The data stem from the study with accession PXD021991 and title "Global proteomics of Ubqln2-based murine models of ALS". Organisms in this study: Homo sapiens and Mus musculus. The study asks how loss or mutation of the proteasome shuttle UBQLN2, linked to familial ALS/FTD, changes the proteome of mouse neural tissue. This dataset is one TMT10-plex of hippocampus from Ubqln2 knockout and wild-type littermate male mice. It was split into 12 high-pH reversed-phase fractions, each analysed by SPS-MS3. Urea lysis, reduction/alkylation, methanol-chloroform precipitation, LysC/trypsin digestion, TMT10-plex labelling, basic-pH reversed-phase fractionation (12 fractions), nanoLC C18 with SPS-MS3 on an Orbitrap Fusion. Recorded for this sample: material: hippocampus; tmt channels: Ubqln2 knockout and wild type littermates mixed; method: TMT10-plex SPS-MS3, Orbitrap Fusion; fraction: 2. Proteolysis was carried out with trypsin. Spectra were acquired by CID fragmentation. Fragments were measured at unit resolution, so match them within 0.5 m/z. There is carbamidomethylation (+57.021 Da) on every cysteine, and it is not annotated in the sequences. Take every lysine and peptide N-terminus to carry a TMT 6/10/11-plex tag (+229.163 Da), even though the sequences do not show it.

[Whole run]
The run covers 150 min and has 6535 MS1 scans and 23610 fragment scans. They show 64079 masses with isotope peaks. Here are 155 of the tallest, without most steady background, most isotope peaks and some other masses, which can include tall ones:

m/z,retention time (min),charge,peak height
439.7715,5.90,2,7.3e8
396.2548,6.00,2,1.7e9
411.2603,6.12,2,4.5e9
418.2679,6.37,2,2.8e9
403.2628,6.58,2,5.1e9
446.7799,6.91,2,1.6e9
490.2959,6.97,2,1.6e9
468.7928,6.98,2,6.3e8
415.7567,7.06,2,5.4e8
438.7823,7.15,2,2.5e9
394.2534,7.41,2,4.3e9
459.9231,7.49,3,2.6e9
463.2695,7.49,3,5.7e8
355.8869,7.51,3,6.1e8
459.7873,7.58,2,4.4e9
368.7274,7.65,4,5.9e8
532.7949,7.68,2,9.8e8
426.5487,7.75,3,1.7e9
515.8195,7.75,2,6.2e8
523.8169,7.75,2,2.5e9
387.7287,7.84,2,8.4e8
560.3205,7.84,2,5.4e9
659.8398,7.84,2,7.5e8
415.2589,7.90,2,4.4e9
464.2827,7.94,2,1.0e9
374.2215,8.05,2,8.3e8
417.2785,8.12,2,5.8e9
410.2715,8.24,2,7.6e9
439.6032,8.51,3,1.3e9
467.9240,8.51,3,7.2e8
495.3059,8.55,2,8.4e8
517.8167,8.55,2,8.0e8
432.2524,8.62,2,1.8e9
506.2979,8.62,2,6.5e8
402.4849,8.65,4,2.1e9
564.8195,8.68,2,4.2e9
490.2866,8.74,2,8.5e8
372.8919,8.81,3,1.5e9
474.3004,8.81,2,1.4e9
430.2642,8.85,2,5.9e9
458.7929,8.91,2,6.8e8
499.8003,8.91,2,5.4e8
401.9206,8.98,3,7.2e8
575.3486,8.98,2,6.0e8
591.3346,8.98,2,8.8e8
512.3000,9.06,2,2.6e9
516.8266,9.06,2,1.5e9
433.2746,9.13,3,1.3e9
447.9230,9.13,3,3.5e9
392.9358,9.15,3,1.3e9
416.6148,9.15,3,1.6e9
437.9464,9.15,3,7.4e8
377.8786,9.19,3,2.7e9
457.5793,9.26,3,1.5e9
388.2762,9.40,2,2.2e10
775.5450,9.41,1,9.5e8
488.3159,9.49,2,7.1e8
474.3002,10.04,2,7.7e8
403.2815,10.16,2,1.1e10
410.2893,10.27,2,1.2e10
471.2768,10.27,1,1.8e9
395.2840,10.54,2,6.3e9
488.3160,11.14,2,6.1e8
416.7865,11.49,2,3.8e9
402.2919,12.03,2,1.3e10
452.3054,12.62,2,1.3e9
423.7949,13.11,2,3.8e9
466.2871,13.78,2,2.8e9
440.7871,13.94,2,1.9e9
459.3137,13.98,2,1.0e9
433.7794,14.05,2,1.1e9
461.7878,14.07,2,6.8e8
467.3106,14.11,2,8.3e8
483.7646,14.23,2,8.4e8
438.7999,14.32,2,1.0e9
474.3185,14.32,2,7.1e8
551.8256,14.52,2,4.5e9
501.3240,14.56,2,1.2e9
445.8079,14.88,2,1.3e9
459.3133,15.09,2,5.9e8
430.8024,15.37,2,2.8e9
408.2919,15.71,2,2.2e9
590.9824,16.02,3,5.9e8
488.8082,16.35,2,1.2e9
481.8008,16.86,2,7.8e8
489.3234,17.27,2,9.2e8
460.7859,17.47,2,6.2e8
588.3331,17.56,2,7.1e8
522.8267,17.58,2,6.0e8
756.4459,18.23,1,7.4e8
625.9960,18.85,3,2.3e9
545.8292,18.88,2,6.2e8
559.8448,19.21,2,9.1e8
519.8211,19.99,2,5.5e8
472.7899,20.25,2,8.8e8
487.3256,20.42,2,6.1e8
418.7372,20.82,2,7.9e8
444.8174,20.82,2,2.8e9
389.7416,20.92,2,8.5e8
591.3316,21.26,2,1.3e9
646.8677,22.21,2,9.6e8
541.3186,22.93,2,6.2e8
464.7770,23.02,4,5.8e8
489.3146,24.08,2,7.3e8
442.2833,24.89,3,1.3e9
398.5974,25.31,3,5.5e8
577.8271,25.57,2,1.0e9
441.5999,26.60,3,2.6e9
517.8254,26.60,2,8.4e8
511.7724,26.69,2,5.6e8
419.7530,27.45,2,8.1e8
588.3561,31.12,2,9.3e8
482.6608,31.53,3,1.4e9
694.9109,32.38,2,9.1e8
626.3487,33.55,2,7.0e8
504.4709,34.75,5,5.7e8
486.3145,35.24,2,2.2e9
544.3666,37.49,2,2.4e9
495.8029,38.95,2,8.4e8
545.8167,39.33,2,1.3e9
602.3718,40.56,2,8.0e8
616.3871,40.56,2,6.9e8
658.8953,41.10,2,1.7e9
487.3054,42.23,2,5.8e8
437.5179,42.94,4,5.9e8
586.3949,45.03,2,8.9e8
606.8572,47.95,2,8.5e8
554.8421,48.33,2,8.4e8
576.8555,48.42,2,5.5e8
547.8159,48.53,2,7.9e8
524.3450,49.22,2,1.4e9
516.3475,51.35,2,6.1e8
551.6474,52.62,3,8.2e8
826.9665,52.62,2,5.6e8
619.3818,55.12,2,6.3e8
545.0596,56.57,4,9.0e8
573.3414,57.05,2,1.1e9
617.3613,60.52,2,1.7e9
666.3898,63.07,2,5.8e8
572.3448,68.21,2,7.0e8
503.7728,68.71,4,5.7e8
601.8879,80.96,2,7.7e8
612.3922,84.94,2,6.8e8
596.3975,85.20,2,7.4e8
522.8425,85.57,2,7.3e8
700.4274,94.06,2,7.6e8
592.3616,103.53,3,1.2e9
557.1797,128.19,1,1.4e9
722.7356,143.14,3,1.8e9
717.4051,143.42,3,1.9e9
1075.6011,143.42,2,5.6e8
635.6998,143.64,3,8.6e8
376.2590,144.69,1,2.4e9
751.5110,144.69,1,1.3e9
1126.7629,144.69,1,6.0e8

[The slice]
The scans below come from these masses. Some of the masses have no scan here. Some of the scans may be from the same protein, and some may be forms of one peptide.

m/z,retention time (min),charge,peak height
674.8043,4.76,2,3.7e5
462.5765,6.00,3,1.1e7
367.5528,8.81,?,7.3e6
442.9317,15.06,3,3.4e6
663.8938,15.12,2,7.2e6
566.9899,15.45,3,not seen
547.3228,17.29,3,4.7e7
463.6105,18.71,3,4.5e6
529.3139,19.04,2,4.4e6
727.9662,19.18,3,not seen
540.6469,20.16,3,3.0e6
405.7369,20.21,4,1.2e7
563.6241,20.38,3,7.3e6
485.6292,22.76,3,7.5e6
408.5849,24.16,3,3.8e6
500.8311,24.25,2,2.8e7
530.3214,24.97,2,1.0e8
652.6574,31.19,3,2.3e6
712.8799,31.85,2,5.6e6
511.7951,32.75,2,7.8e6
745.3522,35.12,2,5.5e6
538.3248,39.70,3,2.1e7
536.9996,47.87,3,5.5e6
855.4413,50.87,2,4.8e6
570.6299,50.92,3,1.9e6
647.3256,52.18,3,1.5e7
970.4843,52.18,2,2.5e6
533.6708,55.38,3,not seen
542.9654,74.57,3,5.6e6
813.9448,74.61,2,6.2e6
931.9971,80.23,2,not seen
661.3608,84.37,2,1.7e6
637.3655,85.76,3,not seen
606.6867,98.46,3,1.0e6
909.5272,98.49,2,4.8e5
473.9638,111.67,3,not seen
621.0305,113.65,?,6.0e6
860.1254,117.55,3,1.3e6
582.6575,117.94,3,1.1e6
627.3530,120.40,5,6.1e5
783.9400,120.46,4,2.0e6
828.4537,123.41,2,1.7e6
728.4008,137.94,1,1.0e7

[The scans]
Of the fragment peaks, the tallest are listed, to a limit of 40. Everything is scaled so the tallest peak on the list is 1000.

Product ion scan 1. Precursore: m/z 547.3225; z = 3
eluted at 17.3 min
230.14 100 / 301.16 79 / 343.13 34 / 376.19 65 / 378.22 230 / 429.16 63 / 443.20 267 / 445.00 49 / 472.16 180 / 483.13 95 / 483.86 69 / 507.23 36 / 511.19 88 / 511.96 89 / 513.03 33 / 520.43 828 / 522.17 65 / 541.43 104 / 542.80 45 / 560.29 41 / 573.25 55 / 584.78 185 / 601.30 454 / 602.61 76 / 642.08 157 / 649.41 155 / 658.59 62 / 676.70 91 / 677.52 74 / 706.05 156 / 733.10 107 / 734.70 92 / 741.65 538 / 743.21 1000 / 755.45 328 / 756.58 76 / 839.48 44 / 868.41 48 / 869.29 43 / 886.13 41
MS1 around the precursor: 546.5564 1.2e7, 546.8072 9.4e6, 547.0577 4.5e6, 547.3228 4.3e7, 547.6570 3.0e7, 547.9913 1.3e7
Fragment matches: y1 +K (376.19), y5 (755.45), y5++ (378.22), y8++ +EQR (584.78), y9++ +E (649.41), b1 +L (343.13), b2 +E (472.16), b5++ +EQR (443.20), b5-NH3 (868.41), a3 (573.25), b6-H2O++ or b6-NH3++ (483.13), y7++ or b7++ (520.43), y3 or b3 (601.30), p-H2O+++ (541.43), y5 M+1 (756.58)
Proposed peptide: LEEQRPGPQK
ID confidence: firm
Also possible: none in contention

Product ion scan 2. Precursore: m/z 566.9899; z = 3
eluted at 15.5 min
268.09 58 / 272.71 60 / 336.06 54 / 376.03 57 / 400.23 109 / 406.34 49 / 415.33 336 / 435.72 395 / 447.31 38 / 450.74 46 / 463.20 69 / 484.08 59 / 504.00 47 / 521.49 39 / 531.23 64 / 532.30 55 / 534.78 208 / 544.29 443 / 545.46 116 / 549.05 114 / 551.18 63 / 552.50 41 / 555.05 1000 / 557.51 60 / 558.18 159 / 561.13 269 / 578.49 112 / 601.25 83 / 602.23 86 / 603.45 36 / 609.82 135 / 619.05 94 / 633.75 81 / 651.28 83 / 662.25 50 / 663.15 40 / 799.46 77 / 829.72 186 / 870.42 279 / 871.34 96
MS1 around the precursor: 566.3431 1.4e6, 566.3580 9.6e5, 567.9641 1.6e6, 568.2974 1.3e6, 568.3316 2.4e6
Fragment matches: y2 +AK (447.31), y3 +P (544.29), y3++ (272.71), y6 +PST (829.72), y6++ (415.33), y7++ +A (450.74), b6 (799.46), b6++ (400.23), b7 +A (870.42), b7++ (435.72), b10++ +PST (578.49), b12++ +PA (662.25), p-H2O+++ (561.13), y3 M+1 (545.46), b7 M+1 (871.34)
Proposed peptide: NGQAAQAPSTPAK
ID confidence: good
Also possible: none in contention

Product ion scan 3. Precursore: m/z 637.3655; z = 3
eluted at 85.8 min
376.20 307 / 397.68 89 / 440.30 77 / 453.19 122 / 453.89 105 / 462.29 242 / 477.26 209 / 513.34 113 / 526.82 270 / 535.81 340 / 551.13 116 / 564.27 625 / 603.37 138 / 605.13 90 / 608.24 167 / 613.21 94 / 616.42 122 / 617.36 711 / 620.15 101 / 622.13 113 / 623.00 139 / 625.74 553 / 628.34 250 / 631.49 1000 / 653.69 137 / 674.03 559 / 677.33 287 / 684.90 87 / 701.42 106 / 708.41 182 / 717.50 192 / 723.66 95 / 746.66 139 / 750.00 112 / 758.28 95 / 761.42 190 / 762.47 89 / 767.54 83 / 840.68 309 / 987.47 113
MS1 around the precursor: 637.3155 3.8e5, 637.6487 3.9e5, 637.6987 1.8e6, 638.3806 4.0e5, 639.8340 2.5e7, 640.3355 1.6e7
Fragment matches: y1 +K (376.20), y2 +T (477.26), y3 +S (564.27), y4 +L (677.33), y6 +FY (987.47), y8++ +HT (613.21), b4 (628.34), b7++ +GHT (462.29), b8++ +F (535.81), b9++ +Y (617.36), b10++ +L (674.03), b11++ +S (717.50), b7-H2O++ (453.19), b8-H2O++ (526.82), b9-H2O++ (608.24), b11-H2O++ (708.41), p-H2O+++ (631.49)
Proposed peptide: GIEVGHTFYLSTK
ID confidence: firm
Also possible: none in contention

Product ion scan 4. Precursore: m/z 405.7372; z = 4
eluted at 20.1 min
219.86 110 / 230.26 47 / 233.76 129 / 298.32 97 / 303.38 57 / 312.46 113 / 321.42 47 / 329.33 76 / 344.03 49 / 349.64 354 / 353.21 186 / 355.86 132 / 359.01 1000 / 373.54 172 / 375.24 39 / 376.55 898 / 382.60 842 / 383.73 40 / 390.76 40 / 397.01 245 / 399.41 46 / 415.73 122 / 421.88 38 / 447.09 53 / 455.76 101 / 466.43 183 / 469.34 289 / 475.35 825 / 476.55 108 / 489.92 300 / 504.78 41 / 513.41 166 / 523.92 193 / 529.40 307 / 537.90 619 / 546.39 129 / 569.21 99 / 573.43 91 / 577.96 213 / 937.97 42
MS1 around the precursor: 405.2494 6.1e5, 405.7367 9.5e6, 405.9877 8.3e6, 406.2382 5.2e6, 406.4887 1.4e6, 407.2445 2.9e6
Fragment matches: y1 +K (376.55), y2 +V (475.35), y3 +A (546.39), y5++ +NH (399.41), y6++ +L (455.76), y7++ +D (513.41), y8++ +E (577.96), b1 +V (329.33), b2 +H (466.43), b2++ (233.76), b3++ +E (298.32), b4++ +D (355.86), b6++ +LN (469.34), b7++ +H (537.90), b7+++ (359.01), b8++ +A (573.43), b8+++ (382.60), b9+++ +V (415.73)
Proposed peptide: VHEDLNHAVK
ID confidence: firm
Also possible: none in contention

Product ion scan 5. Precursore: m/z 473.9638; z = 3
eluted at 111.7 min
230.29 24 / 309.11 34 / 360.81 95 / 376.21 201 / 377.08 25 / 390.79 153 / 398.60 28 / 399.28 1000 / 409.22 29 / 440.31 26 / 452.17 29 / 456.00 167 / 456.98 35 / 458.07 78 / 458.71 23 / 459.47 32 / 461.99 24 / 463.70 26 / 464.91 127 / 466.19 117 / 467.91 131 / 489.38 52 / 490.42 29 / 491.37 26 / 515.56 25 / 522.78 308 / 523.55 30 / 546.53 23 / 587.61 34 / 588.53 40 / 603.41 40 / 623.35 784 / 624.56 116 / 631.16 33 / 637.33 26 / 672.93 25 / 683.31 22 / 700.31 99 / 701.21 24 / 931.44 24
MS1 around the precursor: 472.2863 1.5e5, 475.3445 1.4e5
Fragment matches: y1 +K (376.21), y2 +I (489.38), y3 +N (603.41), y4 +P (700.31), y5++ +P (399.28), b3 +FFV (623.35), b4++ +P (360.81), b5++ +P (409.22), b6 +N (931.44), b6++ (466.19), b7++ or y7++ (522.78), p-H2O+++ (467.91), y4 M+1 (701.21)
Proposed peptide: FFVPPNIK
ID confidence: firm
Also possible: none in contention

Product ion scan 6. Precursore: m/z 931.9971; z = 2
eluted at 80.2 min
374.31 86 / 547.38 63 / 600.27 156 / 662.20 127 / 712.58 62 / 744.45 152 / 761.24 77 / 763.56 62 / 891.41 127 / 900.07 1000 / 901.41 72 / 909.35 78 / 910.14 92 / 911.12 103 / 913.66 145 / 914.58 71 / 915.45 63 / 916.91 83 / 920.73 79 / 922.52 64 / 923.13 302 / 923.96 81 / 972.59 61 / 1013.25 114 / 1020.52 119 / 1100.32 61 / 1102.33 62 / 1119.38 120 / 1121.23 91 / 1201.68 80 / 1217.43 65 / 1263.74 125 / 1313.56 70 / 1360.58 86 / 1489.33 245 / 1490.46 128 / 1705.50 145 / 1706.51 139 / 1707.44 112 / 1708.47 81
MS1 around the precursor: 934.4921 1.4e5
Fragment matches: y6 (744.45), y8 +EV (972.59), y10 +YQ (1263.74), b2 +GS (374.31), b4 +PE (600.27), b5 +Y (763.56), b6 +Q (891.41), b7 +E (1020.52), b8 +V (1119.38), b10 +LQ (1360.58), b8-NH3 (1102.33), p-H2O++ (923.13)
Proposed peptide: GSPEYQEVLQQVTR
ID confidence: firm
Also possible: none in contention

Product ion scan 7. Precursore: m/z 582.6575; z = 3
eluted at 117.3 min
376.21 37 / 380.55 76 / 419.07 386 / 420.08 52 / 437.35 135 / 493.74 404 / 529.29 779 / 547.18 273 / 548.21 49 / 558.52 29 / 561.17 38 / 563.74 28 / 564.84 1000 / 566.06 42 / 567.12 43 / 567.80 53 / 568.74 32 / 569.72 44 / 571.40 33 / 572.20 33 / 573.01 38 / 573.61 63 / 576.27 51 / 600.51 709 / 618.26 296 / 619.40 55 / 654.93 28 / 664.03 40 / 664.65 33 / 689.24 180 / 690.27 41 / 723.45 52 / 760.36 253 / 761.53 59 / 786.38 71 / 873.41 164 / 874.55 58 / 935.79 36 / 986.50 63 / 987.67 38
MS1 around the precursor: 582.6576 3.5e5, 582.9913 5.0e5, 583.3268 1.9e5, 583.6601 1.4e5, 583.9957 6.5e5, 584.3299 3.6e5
Fragment matches: y3 +PFR (419.07), y4 +Q (547.18), y5 +A (618.26), y6 +A (689.24), y8++ +IA (437.35), b7++ (529.29), b8++ +A (564.84), b9++ +A (600.51), b12++ +QPF (786.38), y9++ or b6++ (493.74), y7 or b4 (760.36), b5 or y8 (873.41), y3 M+1 (420.08), y4 M+1 (548.21), y5 M+1 (619.40), y6 M+1 (690.27)
Proposed peptide: ICQELIAAAQPFR
ID confidence: firm
Also possible: none in contention

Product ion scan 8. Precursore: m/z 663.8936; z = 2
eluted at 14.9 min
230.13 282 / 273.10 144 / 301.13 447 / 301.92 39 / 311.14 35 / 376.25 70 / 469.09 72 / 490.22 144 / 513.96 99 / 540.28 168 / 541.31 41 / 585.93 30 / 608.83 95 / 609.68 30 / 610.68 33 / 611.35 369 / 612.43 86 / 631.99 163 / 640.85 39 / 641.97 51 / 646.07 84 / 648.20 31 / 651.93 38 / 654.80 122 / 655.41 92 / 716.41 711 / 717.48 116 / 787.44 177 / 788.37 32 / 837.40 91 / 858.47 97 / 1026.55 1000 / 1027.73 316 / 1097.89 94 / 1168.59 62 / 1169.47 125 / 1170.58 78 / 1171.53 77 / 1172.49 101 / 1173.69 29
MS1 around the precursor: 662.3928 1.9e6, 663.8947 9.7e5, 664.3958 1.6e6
Fragment matches: y1 +K (376.25), y2 +N (490.22), y4 +PE (716.41), y5 +A (787.44), y6 +A (858.47), y8 +PA (1026.55), y8++ (513.96), b1 +A (301.13), b4 +PAA (540.28), b5 +A (611.35), b7 +PE (837.40), a1 (273.10), p-H2O++ (654.80), b4 M+1 (541.31), b5 M+1 (612.43), y4 M+1 (717.48), y5 M+1 (788.37), y8 M+1 (1027.73)
Proposed peptide: APAAAPENK
ID confidence: firm
Also possible: none in contention

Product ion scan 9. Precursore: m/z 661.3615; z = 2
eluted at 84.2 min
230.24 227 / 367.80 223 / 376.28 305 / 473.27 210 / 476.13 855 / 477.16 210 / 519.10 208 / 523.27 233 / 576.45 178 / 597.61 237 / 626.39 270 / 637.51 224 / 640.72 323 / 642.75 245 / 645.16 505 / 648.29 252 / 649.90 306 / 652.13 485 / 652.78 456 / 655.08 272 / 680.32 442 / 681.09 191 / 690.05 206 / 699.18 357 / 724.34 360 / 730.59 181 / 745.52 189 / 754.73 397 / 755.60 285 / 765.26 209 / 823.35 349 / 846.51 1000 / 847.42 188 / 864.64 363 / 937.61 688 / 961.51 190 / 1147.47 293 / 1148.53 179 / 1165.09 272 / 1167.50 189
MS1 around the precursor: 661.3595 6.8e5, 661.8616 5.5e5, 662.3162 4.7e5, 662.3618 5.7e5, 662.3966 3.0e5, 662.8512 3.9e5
Fragment matches: y6 (745.52), y7 +T (846.51), y8 +D (961.51), b2 +MD (476.13), b4 +TF (724.34), b5 +V (823.35), b6 +N (937.61), b8 +PL (1147.47), p-H2O++ (652.13), b2 M+1 (477.16), y7 M+1 (847.42), b8 M+1 (1148.53)
Proposed peptide: MDTFVNPLR
ID confidence: firm
Also possible: none in contention

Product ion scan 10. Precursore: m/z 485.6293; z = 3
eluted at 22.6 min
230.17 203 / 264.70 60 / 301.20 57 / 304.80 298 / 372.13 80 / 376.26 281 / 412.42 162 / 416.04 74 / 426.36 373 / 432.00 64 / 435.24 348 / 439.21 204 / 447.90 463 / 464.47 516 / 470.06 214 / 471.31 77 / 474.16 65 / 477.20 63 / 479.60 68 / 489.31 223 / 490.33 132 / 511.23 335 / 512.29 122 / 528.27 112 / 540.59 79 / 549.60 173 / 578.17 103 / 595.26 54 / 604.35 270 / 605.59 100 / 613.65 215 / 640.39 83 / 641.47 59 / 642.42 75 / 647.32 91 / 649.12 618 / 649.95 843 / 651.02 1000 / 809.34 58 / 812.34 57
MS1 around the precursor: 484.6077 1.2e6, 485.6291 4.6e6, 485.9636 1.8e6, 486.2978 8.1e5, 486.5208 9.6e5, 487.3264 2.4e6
Fragment matches: y1 +K (376.26), y2 +L (489.31), y3 +D (604.35), y5++ +PE (416.04), y6++ +P (464.47), y8++ +AR (578.17), b1 +A (301.20), b2 +A (372.13), b3 +R (528.27), b3++ (264.70), b6++ +PPE (426.36), b8++ +DL (540.59), y2-H2O (471.31), y5-H2O (812.34), b3-NH3 (511.23), p-H2O+++ (479.60), b3-NH3 M+1 (512.29)
Proposed peptide: AARPPEDLK
ID confidence: firm
Also possible: none in contention

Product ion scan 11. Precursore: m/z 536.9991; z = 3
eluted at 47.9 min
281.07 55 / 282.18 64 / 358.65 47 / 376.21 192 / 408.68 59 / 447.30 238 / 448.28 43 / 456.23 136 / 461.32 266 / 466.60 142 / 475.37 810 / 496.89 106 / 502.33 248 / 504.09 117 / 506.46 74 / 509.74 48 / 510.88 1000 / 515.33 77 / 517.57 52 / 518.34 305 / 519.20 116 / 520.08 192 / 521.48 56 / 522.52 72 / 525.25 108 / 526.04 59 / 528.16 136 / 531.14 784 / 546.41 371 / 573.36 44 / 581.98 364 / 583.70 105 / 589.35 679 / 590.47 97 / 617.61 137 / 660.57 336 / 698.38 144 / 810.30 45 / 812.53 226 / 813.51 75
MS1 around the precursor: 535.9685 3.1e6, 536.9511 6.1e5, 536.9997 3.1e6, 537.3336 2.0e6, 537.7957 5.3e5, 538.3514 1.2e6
Fragment matches: y1 +K (376.21), y2 +A (447.30), y3 +A (518.34), y4 +A (589.35), y5 +A (660.57), b4 (698.38), b5 +N (812.53), b6++ +H (475.37), b7++ +A (510.88), b8++ +A (546.41), b9++ +A (581.98), b10++ +A (617.61), b2 or y7++ (456.23), p-H2O+++ (531.14), y2 M+1 (448.28), y3 M+1 (519.20), y4 M+1 (590.47), b5 M+1 (813.51)
Proposed peptide: LILENHAAAAK
ID confidence: firm
Also possible: none in contention

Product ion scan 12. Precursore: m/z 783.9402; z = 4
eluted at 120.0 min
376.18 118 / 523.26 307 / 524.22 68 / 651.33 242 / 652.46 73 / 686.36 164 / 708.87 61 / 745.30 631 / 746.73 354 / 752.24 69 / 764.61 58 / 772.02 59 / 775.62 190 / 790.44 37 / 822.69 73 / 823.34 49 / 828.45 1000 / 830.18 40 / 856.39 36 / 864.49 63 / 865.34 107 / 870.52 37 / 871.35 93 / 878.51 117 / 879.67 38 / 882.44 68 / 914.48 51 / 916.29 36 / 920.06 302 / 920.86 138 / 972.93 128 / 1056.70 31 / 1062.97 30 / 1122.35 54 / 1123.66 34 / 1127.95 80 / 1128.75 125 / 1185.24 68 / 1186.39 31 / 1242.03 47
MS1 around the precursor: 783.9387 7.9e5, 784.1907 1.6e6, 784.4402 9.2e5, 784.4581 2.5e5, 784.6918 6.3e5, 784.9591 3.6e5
Fragment matches: y1 +K (376.18), y2 +F (523.26), y3 +Q (651.33), y4 +L (764.61), y5 +N (878.51), b11++ (745.30), b15++ (972.93), b18++ +PTI (1127.95), b19++ +N (1185.24), y2 M+1 (524.22), y5 M+1 (879.67)
Proposed peptide: GTMGLQVGASKPDENPTINLQFK
ID confidence: good
Also possible: none in contention

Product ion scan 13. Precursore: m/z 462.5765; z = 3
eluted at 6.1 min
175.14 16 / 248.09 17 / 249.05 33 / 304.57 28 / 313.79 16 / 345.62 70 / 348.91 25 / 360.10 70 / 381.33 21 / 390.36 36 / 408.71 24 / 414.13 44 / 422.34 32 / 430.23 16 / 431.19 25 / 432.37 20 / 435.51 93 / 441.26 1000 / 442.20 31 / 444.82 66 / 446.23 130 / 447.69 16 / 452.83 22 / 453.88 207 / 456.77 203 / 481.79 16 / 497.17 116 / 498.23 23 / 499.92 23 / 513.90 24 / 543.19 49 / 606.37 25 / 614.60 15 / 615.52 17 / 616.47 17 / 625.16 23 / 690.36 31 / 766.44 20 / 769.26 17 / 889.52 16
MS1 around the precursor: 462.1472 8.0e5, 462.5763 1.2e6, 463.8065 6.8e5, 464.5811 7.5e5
Fragment matches: y3 +GQR (360.10), y4 +H (497.17), y4++ (249.05), y5 +Q (625.16), y7++ +M[Oxidation]A (422.34), b2 +AI (414.13), b4 +EM[Oxidation] (690.36), b5++ +A (381.33), b7++ +QH (513.90), b9++ +GQ (606.37), p-H2O+++ (456.77), y4 M+1 (498.23)
Proposed peptide: AIEM[Oxidation]AQHGQR
ID confidence: firm
Also possible: none in contention

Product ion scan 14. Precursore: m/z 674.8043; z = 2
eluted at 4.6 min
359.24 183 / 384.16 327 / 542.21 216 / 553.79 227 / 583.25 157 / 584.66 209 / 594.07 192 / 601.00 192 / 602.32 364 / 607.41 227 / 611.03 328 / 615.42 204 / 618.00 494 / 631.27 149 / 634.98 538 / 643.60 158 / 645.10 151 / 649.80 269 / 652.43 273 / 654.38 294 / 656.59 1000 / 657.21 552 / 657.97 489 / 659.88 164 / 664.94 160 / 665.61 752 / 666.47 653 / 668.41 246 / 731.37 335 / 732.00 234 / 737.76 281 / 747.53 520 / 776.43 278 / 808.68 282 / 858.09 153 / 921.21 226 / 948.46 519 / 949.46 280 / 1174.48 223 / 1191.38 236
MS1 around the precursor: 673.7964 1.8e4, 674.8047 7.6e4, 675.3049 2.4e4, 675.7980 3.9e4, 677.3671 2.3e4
Fragment matches: y6 (747.53), b1 +E (359.24), b3 +NE (602.32), b4 +E (731.37), b6 +GC (948.46), b8 +PE (1174.48), p-H2O++ (665.61), b6 M+1 (949.46)
Proposed peptide: ENEEGCPER
ID confidence: firm
Also possible: none in contention

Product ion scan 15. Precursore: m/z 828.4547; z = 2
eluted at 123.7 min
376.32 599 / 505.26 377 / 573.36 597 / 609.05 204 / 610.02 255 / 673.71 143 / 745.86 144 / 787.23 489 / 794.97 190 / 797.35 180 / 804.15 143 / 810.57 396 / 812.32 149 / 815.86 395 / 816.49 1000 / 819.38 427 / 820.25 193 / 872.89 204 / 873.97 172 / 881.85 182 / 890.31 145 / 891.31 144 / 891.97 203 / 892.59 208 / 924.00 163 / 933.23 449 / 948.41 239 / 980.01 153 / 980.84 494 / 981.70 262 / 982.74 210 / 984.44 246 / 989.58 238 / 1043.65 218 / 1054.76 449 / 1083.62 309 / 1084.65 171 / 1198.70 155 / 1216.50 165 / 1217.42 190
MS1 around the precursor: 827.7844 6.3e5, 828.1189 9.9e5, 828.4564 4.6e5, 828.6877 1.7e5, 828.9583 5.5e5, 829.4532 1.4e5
Fragment matches: y1 +K (376.32), y6 (984.44), y7 +V (1083.62), y8 +D (1198.70), b3 +DLD (573.36), y7 M+1 (1084.65)
Proposed peptide: DLDVFSWTSK
ID confidence: good
Also possible: none in contention

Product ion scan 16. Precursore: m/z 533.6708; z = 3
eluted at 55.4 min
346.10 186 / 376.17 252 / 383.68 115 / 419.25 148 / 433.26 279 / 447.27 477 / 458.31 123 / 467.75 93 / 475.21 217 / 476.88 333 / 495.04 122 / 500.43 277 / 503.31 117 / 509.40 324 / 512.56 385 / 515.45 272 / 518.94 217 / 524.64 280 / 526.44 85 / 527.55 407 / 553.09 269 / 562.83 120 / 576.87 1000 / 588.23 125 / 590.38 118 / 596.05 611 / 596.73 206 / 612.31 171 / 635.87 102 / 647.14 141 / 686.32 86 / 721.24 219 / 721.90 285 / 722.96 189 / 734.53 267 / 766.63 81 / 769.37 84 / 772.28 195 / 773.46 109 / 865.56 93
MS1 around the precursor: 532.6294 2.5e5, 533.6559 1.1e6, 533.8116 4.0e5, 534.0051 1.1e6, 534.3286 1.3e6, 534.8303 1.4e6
Fragment matches: y1 +K (376.17), y2 +A (447.27), y4 +AE (647.14), y5 +S (734.53), b5 (766.63), b5++ (383.68), b6 +V (865.56), b6++ (433.26), b7++ +S (476.88), b8++ +A (512.56), b9++ +E (576.87), b10++ +A (612.31), p-H2O+++ (527.55)
Proposed peptide: RGLPLVSAEAK
ID confidence: good
Also possible: none in contention

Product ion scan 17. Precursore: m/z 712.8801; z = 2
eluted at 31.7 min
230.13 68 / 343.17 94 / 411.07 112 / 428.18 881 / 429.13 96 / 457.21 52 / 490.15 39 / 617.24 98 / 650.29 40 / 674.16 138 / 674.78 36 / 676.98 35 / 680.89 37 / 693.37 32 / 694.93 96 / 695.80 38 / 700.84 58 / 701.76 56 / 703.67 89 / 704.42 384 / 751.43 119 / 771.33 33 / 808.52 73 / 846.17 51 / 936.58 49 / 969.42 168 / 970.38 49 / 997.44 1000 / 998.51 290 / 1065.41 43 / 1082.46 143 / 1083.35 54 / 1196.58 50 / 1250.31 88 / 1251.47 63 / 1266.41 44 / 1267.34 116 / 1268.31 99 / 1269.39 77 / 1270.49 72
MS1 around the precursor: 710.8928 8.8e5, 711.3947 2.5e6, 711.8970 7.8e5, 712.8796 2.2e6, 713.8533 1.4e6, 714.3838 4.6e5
Fragment matches: y4 (428.18), y7 +PPE (751.43), y10 +NCG (1082.46), b1 +L (343.17), b2 +N (457.21), b3 +C (617.24), b4 +G (674.16), b5 +P (771.33), b7 +PE (997.44), y4-NH3 (411.07), y10-NH3 (1065.41), a7 (969.42), p-H2O++ (703.67), b7 M+1 (998.51), y10 M+1 (1083.35)
Proposed peptide: LNCGPPEPGVR
ID confidence: firm
Also possible: none in contention

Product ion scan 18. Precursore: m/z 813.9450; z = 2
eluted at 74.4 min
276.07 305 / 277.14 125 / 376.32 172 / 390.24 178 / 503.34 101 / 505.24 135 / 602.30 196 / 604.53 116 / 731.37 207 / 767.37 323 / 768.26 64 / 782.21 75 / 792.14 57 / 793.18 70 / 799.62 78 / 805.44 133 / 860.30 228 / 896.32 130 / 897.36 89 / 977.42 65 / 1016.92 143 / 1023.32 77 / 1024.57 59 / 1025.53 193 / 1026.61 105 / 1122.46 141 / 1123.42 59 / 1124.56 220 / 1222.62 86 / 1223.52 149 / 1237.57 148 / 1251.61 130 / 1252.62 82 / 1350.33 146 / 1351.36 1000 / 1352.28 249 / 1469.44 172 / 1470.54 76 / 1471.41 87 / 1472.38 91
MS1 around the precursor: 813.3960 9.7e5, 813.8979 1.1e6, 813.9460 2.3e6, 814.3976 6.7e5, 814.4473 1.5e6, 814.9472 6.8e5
Fragment matches: y1 +K (376.32), y2 +E (505.24), y3 +V (604.53), y4 +Y (767.37), y5 +E (896.32), y6 +E (1025.53), y7 +V (1124.56), y8 +L (1237.57), b1 +C (390.24), b2 +L (503.34), b3 +V (602.30), b4 +E (731.37), b5 +E (860.30), b6 +Y (1023.32), b7 +V (1122.46), b8 +E (1251.61), a8 (1223.52), y4 M+1 (768.26), y5 M+1 (897.36), y6 M+1 (1026.61), b7 M+1 (1123.42), b8 M+1 (1252.62)
Proposed peptide: CLVEEYVEK
ID confidence: firm
Also possible: none in contention

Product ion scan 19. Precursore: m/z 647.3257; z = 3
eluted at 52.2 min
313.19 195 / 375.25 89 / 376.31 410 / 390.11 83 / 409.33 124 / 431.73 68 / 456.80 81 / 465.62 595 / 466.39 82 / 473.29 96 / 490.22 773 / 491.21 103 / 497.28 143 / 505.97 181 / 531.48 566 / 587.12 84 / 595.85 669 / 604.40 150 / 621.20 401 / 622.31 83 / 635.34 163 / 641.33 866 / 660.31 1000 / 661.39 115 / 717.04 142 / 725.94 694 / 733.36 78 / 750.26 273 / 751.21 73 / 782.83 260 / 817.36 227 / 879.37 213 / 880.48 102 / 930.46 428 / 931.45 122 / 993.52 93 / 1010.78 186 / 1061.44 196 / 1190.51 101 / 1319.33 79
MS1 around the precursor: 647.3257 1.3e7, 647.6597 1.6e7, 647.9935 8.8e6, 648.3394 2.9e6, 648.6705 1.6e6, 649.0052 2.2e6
Fragment matches: y1 +K (376.31), y2 +N (490.22), y3 +M (621.20), y4 +E (750.26), y5 +E (879.37), y6++ +M (505.97), b9 (817.36), b9++ (409.33), b10 +L (930.46), b10++ (465.62), b11 +M (1061.44), b11++ (531.48), b12 +E (1190.51), b12++ (595.85), b13++ +E (660.31), b14++ +M (725.94), b15++ +N (782.83), y2-NH3 (473.29), b10-H2O++ (456.80), b14-H2O++ (717.04), p-H2O+++ (641.33), y2 M+1 (491.21), y3 M+1 (622.31), y4 M+1 (751.21), y5 M+1 (880.48), b10 M+1 (931.45)
Proposed peptide: ASSGGGGGGLMEEMNK
ID confidence: firm
Also possible: none in contention

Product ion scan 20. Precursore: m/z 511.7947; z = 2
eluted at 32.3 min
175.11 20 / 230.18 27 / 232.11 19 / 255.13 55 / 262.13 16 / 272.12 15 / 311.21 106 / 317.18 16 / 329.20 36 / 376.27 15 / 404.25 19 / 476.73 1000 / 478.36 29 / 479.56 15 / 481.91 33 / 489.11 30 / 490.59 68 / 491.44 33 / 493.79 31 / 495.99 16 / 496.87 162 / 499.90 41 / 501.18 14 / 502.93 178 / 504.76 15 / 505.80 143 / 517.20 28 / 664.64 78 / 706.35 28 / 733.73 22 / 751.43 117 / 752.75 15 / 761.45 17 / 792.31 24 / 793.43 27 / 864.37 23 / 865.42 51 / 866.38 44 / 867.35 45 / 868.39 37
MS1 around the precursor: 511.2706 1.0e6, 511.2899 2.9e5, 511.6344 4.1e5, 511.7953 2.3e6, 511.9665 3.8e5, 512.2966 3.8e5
Fragment matches: y1 +R (175.11), y2 +P (272.12), y6 (706.35), b3 +SSL (517.20), b5 +FS (751.43), y2-NH3 (255.13), p-H2O++ (502.93)
Proposed peptide: SSLFSPR
ID confidence: firm
Also possible: none in contention

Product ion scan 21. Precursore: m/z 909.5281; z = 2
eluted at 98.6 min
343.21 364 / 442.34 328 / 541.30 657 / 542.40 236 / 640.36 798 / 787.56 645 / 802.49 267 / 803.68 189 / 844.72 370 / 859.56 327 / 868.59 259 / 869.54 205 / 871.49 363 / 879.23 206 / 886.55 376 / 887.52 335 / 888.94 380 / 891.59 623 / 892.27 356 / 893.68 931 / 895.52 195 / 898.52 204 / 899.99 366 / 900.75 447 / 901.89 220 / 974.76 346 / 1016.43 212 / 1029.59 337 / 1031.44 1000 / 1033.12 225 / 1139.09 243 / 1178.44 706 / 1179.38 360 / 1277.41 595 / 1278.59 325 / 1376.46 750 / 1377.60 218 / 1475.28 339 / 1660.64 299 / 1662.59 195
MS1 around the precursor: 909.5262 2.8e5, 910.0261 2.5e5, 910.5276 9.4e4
Fragment matches: y9 (802.49), y11 +AT (974.76), y12 +G (1031.44), y13 +F (1178.44), y14 +V (1277.41), y15 +V (1376.46), b1 +L (343.21), b2 +V (442.34), b3 +V (541.30), b4 +V (640.36), b5 +F (787.56), b6 +G (844.72), b8 +AT (1016.43), b7-NH3 (898.52), p-H2O++ (900.75), b3 M+1 (542.40), y13 M+1 (1179.38), y14 M+1 (1278.59), y15 M+1 (1377.60)
Proposed peptide: LVVVFGATGAQGGSVAR
ID confidence: good
Also possible: none in contention

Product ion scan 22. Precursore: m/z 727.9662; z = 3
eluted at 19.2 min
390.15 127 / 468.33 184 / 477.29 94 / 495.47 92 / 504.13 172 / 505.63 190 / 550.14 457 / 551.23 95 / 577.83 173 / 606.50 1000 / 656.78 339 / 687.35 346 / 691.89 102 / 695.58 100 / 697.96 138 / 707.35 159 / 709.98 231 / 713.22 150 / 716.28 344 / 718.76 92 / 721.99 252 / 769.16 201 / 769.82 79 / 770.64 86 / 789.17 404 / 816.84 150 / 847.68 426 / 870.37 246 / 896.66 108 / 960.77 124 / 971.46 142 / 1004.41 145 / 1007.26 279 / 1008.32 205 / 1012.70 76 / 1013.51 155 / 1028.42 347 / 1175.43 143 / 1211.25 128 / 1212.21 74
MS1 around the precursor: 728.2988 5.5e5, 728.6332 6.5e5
Fragment matches: y4 (550.14), y5 +H (687.35), y7 +CC (1007.26), y7++ (504.13), y8++ +F (577.83), y9 +G (1211.25), y9++ (606.50), y10++ +T (656.78), y11++ +T (707.35), y12++ +Y (789.17), b4 (769.16), b5 +T (870.37), b6 +T (971.46), b7 +G (1028.42), b8 +F (1175.43), b11++ +CCH (816.84), b13++ +CQ (960.77), b14++ +S (1004.41), y3 or b1 (390.15), y14++ or b12++ (896.66), p-H2O+++ (721.99), y4 M+1 (551.23), y7 M+1 (1008.32), y9 M+1 (1212.21)
Proposed peptide: CTDYTTGFCCHCQSR
ID confidence: firm
Also possible: none in contention

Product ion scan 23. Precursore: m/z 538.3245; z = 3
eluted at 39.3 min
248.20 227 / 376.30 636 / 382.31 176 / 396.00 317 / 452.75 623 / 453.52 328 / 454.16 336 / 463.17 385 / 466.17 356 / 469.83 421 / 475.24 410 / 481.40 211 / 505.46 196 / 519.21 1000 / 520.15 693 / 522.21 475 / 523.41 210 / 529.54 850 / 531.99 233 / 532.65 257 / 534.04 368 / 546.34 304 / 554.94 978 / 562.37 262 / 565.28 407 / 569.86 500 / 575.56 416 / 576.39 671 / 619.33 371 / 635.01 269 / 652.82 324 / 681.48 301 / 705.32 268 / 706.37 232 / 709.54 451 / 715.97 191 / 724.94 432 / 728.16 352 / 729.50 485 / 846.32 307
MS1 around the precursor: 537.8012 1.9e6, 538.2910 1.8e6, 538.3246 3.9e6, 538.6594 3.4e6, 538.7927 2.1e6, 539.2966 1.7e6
Fragment matches: y1 +K (376.30), y2 +V (475.24), y3 +A (546.34), y4 +Y (709.54), b5++ (452.75), b7++ +YA (569.86), b8++ +V (619.33), p-H2O+++ (532.65)
Proposed peptide: RQNYLYAVK
ID confidence: firm
Also possible: none in contention

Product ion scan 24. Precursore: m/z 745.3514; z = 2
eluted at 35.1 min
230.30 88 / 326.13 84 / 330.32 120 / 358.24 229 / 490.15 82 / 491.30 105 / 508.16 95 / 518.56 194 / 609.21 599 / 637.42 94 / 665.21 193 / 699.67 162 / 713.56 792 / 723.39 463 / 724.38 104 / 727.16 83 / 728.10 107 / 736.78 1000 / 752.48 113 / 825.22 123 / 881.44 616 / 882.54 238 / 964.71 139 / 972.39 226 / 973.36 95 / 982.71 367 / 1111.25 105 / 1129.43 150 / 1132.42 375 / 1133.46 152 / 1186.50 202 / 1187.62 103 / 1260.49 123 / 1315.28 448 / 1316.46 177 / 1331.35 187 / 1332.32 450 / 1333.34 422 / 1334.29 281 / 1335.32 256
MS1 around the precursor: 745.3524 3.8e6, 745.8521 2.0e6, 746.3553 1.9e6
Fragment matches: y4 (508.16), y5 +T (609.21), y7 +SE (825.22), y8 +F (972.39), y9 +C (1132.42), b1 +Q (358.24), b3 +CF (665.21), b4 +S (752.48), b5 +E (881.44), b7 +TF (1129.43), b8 +G (1186.50), b9 +E (1315.28), y4-NH3 (491.30), a1 (330.32), a3 (637.42), a2 or y4-H2O (490.15), p-H2O++ (736.78), b5 M+1 (882.54), y8 M+1 (973.36), y9 M+1 (1133.46), b8 M+1 (1187.62), b9 M+1 (1316.46)
Proposed peptide: QCFSETFGER
ID confidence: firm
Also possible: none in contention

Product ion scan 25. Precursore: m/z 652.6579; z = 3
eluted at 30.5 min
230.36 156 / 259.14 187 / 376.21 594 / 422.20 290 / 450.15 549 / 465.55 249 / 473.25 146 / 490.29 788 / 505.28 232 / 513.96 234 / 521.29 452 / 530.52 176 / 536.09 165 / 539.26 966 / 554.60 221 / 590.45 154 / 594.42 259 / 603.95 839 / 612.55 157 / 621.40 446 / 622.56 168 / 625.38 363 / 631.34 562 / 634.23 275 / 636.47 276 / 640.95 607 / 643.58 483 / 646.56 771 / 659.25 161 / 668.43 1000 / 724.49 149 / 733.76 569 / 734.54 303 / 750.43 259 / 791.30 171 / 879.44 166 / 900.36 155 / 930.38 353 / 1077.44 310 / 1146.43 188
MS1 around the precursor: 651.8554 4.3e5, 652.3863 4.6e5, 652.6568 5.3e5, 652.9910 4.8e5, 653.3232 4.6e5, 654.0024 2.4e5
Relative to scan 19, this peptide measures about 16.00 Da heavier. The peaks in common include scan 19's b10, b10++, y1, y2, y3, y4 and y5. Shifted by that mass, divided by the ion's charge: that scan's b11 to 1077.44, b11++ to 539.26, b12++ to 603.95, b13++ to 668.43, b14++ to 733.76.
Fragment matches: y1 +K (376.21), y2 +N (490.29), y3 +M (621.40), y4 +E (750.43), y5 +E (879.44), y6++ +M[Oxidation] (513.96), b10 (930.38), b10++ (465.55), b11 +M[Oxidation] (1077.44), b11++ (539.26), b12++ +E (603.95), b13++ +E (668.43), b14++ +M (733.76), b15++ +N (791.30), y2-NH3 (473.25), b11-H2O++ (530.52), b13-H2O++ (659.25), y3 M+1 (622.56)
Proposed peptide: ASSGGGGGGLM[Oxidation]EEMNK
ID confidence: good
Also possible: none in contention

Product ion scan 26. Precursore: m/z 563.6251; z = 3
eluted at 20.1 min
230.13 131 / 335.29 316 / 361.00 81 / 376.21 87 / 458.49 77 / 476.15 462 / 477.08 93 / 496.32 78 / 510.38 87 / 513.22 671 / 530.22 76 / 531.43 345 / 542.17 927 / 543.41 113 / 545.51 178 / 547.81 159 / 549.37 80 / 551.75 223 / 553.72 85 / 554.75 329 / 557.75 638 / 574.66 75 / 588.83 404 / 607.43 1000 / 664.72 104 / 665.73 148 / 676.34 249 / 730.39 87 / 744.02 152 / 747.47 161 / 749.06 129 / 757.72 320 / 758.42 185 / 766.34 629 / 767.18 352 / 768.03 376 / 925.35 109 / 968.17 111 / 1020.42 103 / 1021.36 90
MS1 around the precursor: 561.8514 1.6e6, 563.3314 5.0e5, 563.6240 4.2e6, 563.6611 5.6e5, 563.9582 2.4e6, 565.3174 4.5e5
Fragment matches: y5 (513.22), y6++ +R (335.29), y11+++ (376.21), y12++ +S (607.43), y13++ +D (664.72), b1 +M (361.00), b2 +D (476.15), b4 +SI (676.34), b5 +A (747.47), b8 +GSE (1020.42), b9++ +R (588.83), b11++ +PG (665.73), b13++ +PS (757.72), y5-NH3 (496.32), b13-H2O++ (749.06), p-H2O+++ (557.75), b2 M+1 (477.08)
Proposed peptide: MDSIAGSERPGPSR
ID confidence: firm
Also possible: none in contention

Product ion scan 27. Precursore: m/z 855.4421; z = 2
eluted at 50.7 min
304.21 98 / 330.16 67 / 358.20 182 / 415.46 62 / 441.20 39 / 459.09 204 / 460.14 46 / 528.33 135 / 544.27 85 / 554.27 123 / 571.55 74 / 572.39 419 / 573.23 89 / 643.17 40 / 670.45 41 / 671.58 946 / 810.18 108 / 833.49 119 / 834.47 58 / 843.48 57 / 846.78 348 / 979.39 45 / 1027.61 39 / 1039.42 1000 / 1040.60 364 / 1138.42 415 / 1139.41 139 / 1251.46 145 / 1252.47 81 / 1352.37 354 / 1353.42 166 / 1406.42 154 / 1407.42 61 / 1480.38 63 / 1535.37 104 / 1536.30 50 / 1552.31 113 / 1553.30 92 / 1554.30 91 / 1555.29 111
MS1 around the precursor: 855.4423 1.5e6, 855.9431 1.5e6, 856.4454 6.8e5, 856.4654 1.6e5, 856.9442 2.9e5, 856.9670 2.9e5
Fragment matches: y2 +ER (304.21), y6 (843.48), y8 +PV (1039.42), y9 +V (1138.42), y10 +I (1251.46), y11 +T (1352.37), b1 +Q (358.20), b2 +T (459.09), b3 +I (572.39), b4 +V (671.58), b7 +PVC (1027.61), b10 +SYE (1406.42), b11 +E (1535.37), b2-H2O (441.20), b3-H2O (554.27), a1 (330.16), a3 (544.27), a4 (643.17), p-H2O++ (846.78), b2 M+1 (460.14), b3 M+1 (573.23), y8 M+1 (1040.60), y9 M+1 (1139.41), y10 M+1 (1252.47), y11 M+1 (1353.42), b10 M+1 (1407.42), b11 M+1 (1536.30)
Proposed peptide: QTIVPVCSYEER
ID confidence: firm
Also possible: none in contention

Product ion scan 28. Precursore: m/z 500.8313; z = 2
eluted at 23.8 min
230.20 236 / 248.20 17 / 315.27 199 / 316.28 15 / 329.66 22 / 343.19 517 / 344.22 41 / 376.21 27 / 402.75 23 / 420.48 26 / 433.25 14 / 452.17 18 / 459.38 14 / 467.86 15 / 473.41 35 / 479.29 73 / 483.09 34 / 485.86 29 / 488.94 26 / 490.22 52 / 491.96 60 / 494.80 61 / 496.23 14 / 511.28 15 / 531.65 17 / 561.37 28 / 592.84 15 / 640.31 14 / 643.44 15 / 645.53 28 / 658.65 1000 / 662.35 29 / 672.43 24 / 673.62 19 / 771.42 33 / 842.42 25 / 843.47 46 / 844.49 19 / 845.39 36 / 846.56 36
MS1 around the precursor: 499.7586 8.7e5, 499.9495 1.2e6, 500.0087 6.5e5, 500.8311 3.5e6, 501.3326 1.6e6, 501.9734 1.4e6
Fragment matches: none made
Proposed peptide: no peptide assigned

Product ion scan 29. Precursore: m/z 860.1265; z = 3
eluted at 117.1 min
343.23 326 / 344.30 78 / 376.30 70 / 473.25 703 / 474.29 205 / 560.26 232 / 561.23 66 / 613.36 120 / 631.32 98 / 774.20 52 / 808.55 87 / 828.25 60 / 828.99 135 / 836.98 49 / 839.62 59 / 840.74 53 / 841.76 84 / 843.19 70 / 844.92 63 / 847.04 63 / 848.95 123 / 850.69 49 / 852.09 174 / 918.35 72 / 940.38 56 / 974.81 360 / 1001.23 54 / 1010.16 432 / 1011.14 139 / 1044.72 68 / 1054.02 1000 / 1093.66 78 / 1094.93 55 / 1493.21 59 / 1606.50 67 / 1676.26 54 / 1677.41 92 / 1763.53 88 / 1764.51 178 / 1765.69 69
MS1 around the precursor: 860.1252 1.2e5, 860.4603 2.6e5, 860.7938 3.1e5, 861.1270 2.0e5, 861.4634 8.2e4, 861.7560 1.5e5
Fragment matches: y1 +K (376.30), y2 +P (473.25), y3 +S (560.26), y4 +A (631.32), b1 +I (343.23), b7 (839.62), b18++ (918.35), b19++ +L (974.81), b20++ +A (1010.16), b21++ +S (1054.02), y4-H2O (613.36), y18-H2O++ (940.38), b16-H2O++ (852.09), y2 M+1 (474.29), y3 M+1 (561.23)
Proposed peptide: IPGSPSAAASSADMTFGGLASPK
ID confidence: good
Also possible: none in contention

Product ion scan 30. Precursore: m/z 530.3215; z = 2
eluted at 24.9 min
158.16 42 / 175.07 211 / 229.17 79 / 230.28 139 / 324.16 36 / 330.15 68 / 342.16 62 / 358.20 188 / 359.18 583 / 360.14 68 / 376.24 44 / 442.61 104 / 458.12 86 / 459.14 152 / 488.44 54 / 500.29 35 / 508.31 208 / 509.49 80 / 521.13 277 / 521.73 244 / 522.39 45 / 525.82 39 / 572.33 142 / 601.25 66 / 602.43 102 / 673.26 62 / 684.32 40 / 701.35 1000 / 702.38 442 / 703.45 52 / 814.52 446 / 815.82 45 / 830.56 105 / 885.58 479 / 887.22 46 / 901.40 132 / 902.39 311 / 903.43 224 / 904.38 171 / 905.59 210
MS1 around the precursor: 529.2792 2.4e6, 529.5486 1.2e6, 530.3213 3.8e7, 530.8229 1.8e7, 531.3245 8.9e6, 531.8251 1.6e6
Fragment matches: y1 +R (175.07), y3 +LA (359.18), y5 +LE (601.25), y6 +T (702.38), b1 +Q (358.20), b2 +T (459.14), b3 +L (572.33), b4 +E (701.35), b5 +L (814.52), b6 +A (885.58), y1-NH3 (158.16), y2-NH3 (229.17), y3-NH3 (342.16), a1 (330.15), p-H2O++ (521.13), y3 M+1 (360.14), y6 M+1 (703.45)
Proposed peptide: QTLELAR
ID confidence: tentative
Also possible: QTLEIAR, tentative
These differ only by I and L, which have the same mass.

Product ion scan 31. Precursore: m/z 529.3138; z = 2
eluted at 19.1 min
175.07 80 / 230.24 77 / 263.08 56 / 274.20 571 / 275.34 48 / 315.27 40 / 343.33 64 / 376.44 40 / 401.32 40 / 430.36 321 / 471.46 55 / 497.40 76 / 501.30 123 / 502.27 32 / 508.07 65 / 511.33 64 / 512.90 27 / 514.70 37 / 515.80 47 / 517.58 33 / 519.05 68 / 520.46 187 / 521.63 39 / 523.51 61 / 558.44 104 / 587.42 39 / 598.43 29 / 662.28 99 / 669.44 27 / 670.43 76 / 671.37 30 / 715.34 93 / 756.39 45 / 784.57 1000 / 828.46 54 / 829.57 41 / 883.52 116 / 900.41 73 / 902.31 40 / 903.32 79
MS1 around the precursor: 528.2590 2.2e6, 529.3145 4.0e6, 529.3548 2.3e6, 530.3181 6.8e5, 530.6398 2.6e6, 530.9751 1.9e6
Fragment matches: y1 +R (175.07), y2 +V (274.20), y5 +SPE (587.42), y6 +Q (715.34), b1 +L (343.33), b2 +Q (471.46), b3 +S (558.44), b5 +PE (784.57), b6 +V (883.52), a1 (315.27), p-H2O++ (520.46)
Proposed peptide: LQSPEVR
ID confidence: good
Also possible: none in contention

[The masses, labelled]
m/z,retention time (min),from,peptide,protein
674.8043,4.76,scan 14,ENEEGCPER,Htatsf1
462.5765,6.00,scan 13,AIEM[Oxidation]AQHGQR,Brsk2
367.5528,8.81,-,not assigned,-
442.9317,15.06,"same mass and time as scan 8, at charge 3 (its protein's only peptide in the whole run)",APAAAPENK,Kiaa1549 (rests on one peptide)
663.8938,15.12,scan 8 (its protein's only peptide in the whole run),APAAAPENK,Kiaa1549 (rests on one peptide)
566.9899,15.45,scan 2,NGQAAQAPSTPAK,Brsk2
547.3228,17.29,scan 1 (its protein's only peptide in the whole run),LEEQRPGPQK,Rap1gap2 (rests on one peptide)
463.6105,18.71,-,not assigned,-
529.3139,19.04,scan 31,LQSPEVR,Ubqln1 (or a close relative)
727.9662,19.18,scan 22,CTDYTTGFCCHCQSR,Nid2
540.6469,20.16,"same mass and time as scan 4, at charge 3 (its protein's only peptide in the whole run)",VHEDLNHAVK,Usp31 (rests on one peptide)
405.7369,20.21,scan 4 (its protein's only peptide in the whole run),VHEDLNHAVK,Usp31 (rests on one peptide)
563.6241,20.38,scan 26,MDSIAGSERPGPSR,Htatsf1
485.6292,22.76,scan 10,AARPPEDLK,Lrrc47
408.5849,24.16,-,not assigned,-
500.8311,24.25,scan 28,not assigned,-
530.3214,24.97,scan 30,QTLELAR (I or L uncertain),Ubqln1 (or a close relative)
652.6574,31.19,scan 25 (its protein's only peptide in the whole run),ASSGGGGGGLM[Oxidation]EEMNK,Evl (rests on one peptide)
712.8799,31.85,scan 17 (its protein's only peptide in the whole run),LNCGPPEPGVR,Hapln3 (rests on one peptide)
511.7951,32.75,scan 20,SSLFSPR,Mical3
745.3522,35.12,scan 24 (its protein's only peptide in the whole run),QCFSETFGER,Dhx57 (rests on one peptide)
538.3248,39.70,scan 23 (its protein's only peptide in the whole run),RQNYLYAVK,Ndufc2 (rests on one peptide)
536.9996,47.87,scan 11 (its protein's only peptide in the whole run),LILENHAAAAK,Plekhg1 (rests on one peptide)
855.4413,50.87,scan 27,QTIVPVCSYEER,Gfra1
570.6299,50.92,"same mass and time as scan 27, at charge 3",QTIVPVCSYEER,Gfra1
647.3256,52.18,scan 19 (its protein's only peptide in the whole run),ASSGGGGGGLMEEMNK,Evl (rests on one peptide)
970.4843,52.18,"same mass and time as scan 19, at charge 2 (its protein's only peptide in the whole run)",ASSGGGGGGLMEEMNK,Evl (rests on one peptide)
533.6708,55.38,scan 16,RGLPLVSAEAK,Mical3
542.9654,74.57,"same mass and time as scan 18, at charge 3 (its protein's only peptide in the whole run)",CLVEEYVEK,Mcrip1 (rests on one peptide)
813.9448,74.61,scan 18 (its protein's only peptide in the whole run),CLVEEYVEK,Mcrip1 (rests on one peptide)
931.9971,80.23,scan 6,GSPEYQEVLQQVTR,Arsg
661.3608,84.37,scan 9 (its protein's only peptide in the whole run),MDTFVNPLR,Snx13 (rests on one peptide)
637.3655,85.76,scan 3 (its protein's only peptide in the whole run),GIEVGHTFYLSTK,Pars2 (rests on one peptide)
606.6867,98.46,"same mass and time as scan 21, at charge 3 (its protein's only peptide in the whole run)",LVVVFGATGAQGGSVAR,Nmral1 (rests on one peptide)
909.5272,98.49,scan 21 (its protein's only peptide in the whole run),LVVVFGATGAQGGSVAR,Nmral1 (rests on one peptide)
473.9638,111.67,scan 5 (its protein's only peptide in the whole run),FFVPPNIK,Rnf130 (rests on one peptide)
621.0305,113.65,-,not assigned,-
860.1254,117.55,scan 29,IPGSPSAAASSADMTFGGLASPK,Mycbp2
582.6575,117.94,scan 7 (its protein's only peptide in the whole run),ICQELIAAAQPFR,Tars2 (rests on one peptide)
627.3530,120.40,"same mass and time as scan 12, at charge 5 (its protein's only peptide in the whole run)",GTMGLQVGASKPDENPTINLQFK,Ap3m2 (rests on one peptide)
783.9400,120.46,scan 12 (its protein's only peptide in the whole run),GTMGLQVGASKPDENPTINLQFK,Ap3m2 (rests on one peptide)
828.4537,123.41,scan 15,DLDVFSWTSK,Mycbp2
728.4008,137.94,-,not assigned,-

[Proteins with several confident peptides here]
- Scans 2 and 13: 2 peptides of Serine/threonine-protein kinase BRSK2 (Brsk2, Q69Z98). These scans cover residues 401-410 and 683-695 of its 735 residues.
- Scans 14 and 26: 2 peptides of 17S U2 SnRNP complex component HTATSF1 (Htatsf1, Q8BGC0). These scans cover residues 386-399 and 472-480 of its 757 residues.
- Scans 15 and 29: 2 peptides of E3 ubiquitin-protein ligase MYCBP2 (Mycbp2, Q7TPH6). These scans cover residues 2328-2350 and 2559-2568 of its 4749 residues.
- Scans 16 and 20: 2 peptides of [F-actin]-monooxygenase MICAL3 (Mical3, Q8CJ19). These scans cover residues 1576-1586 and 1691-1697 of its 1993 residues.
- Scans 30 and 31: 2 peptides of Ubiquilin-1 (Ubqln1, Q8R317). These scans cover residues 228-234 and 533-539 of its 582 residues. Each could also come from a close relative.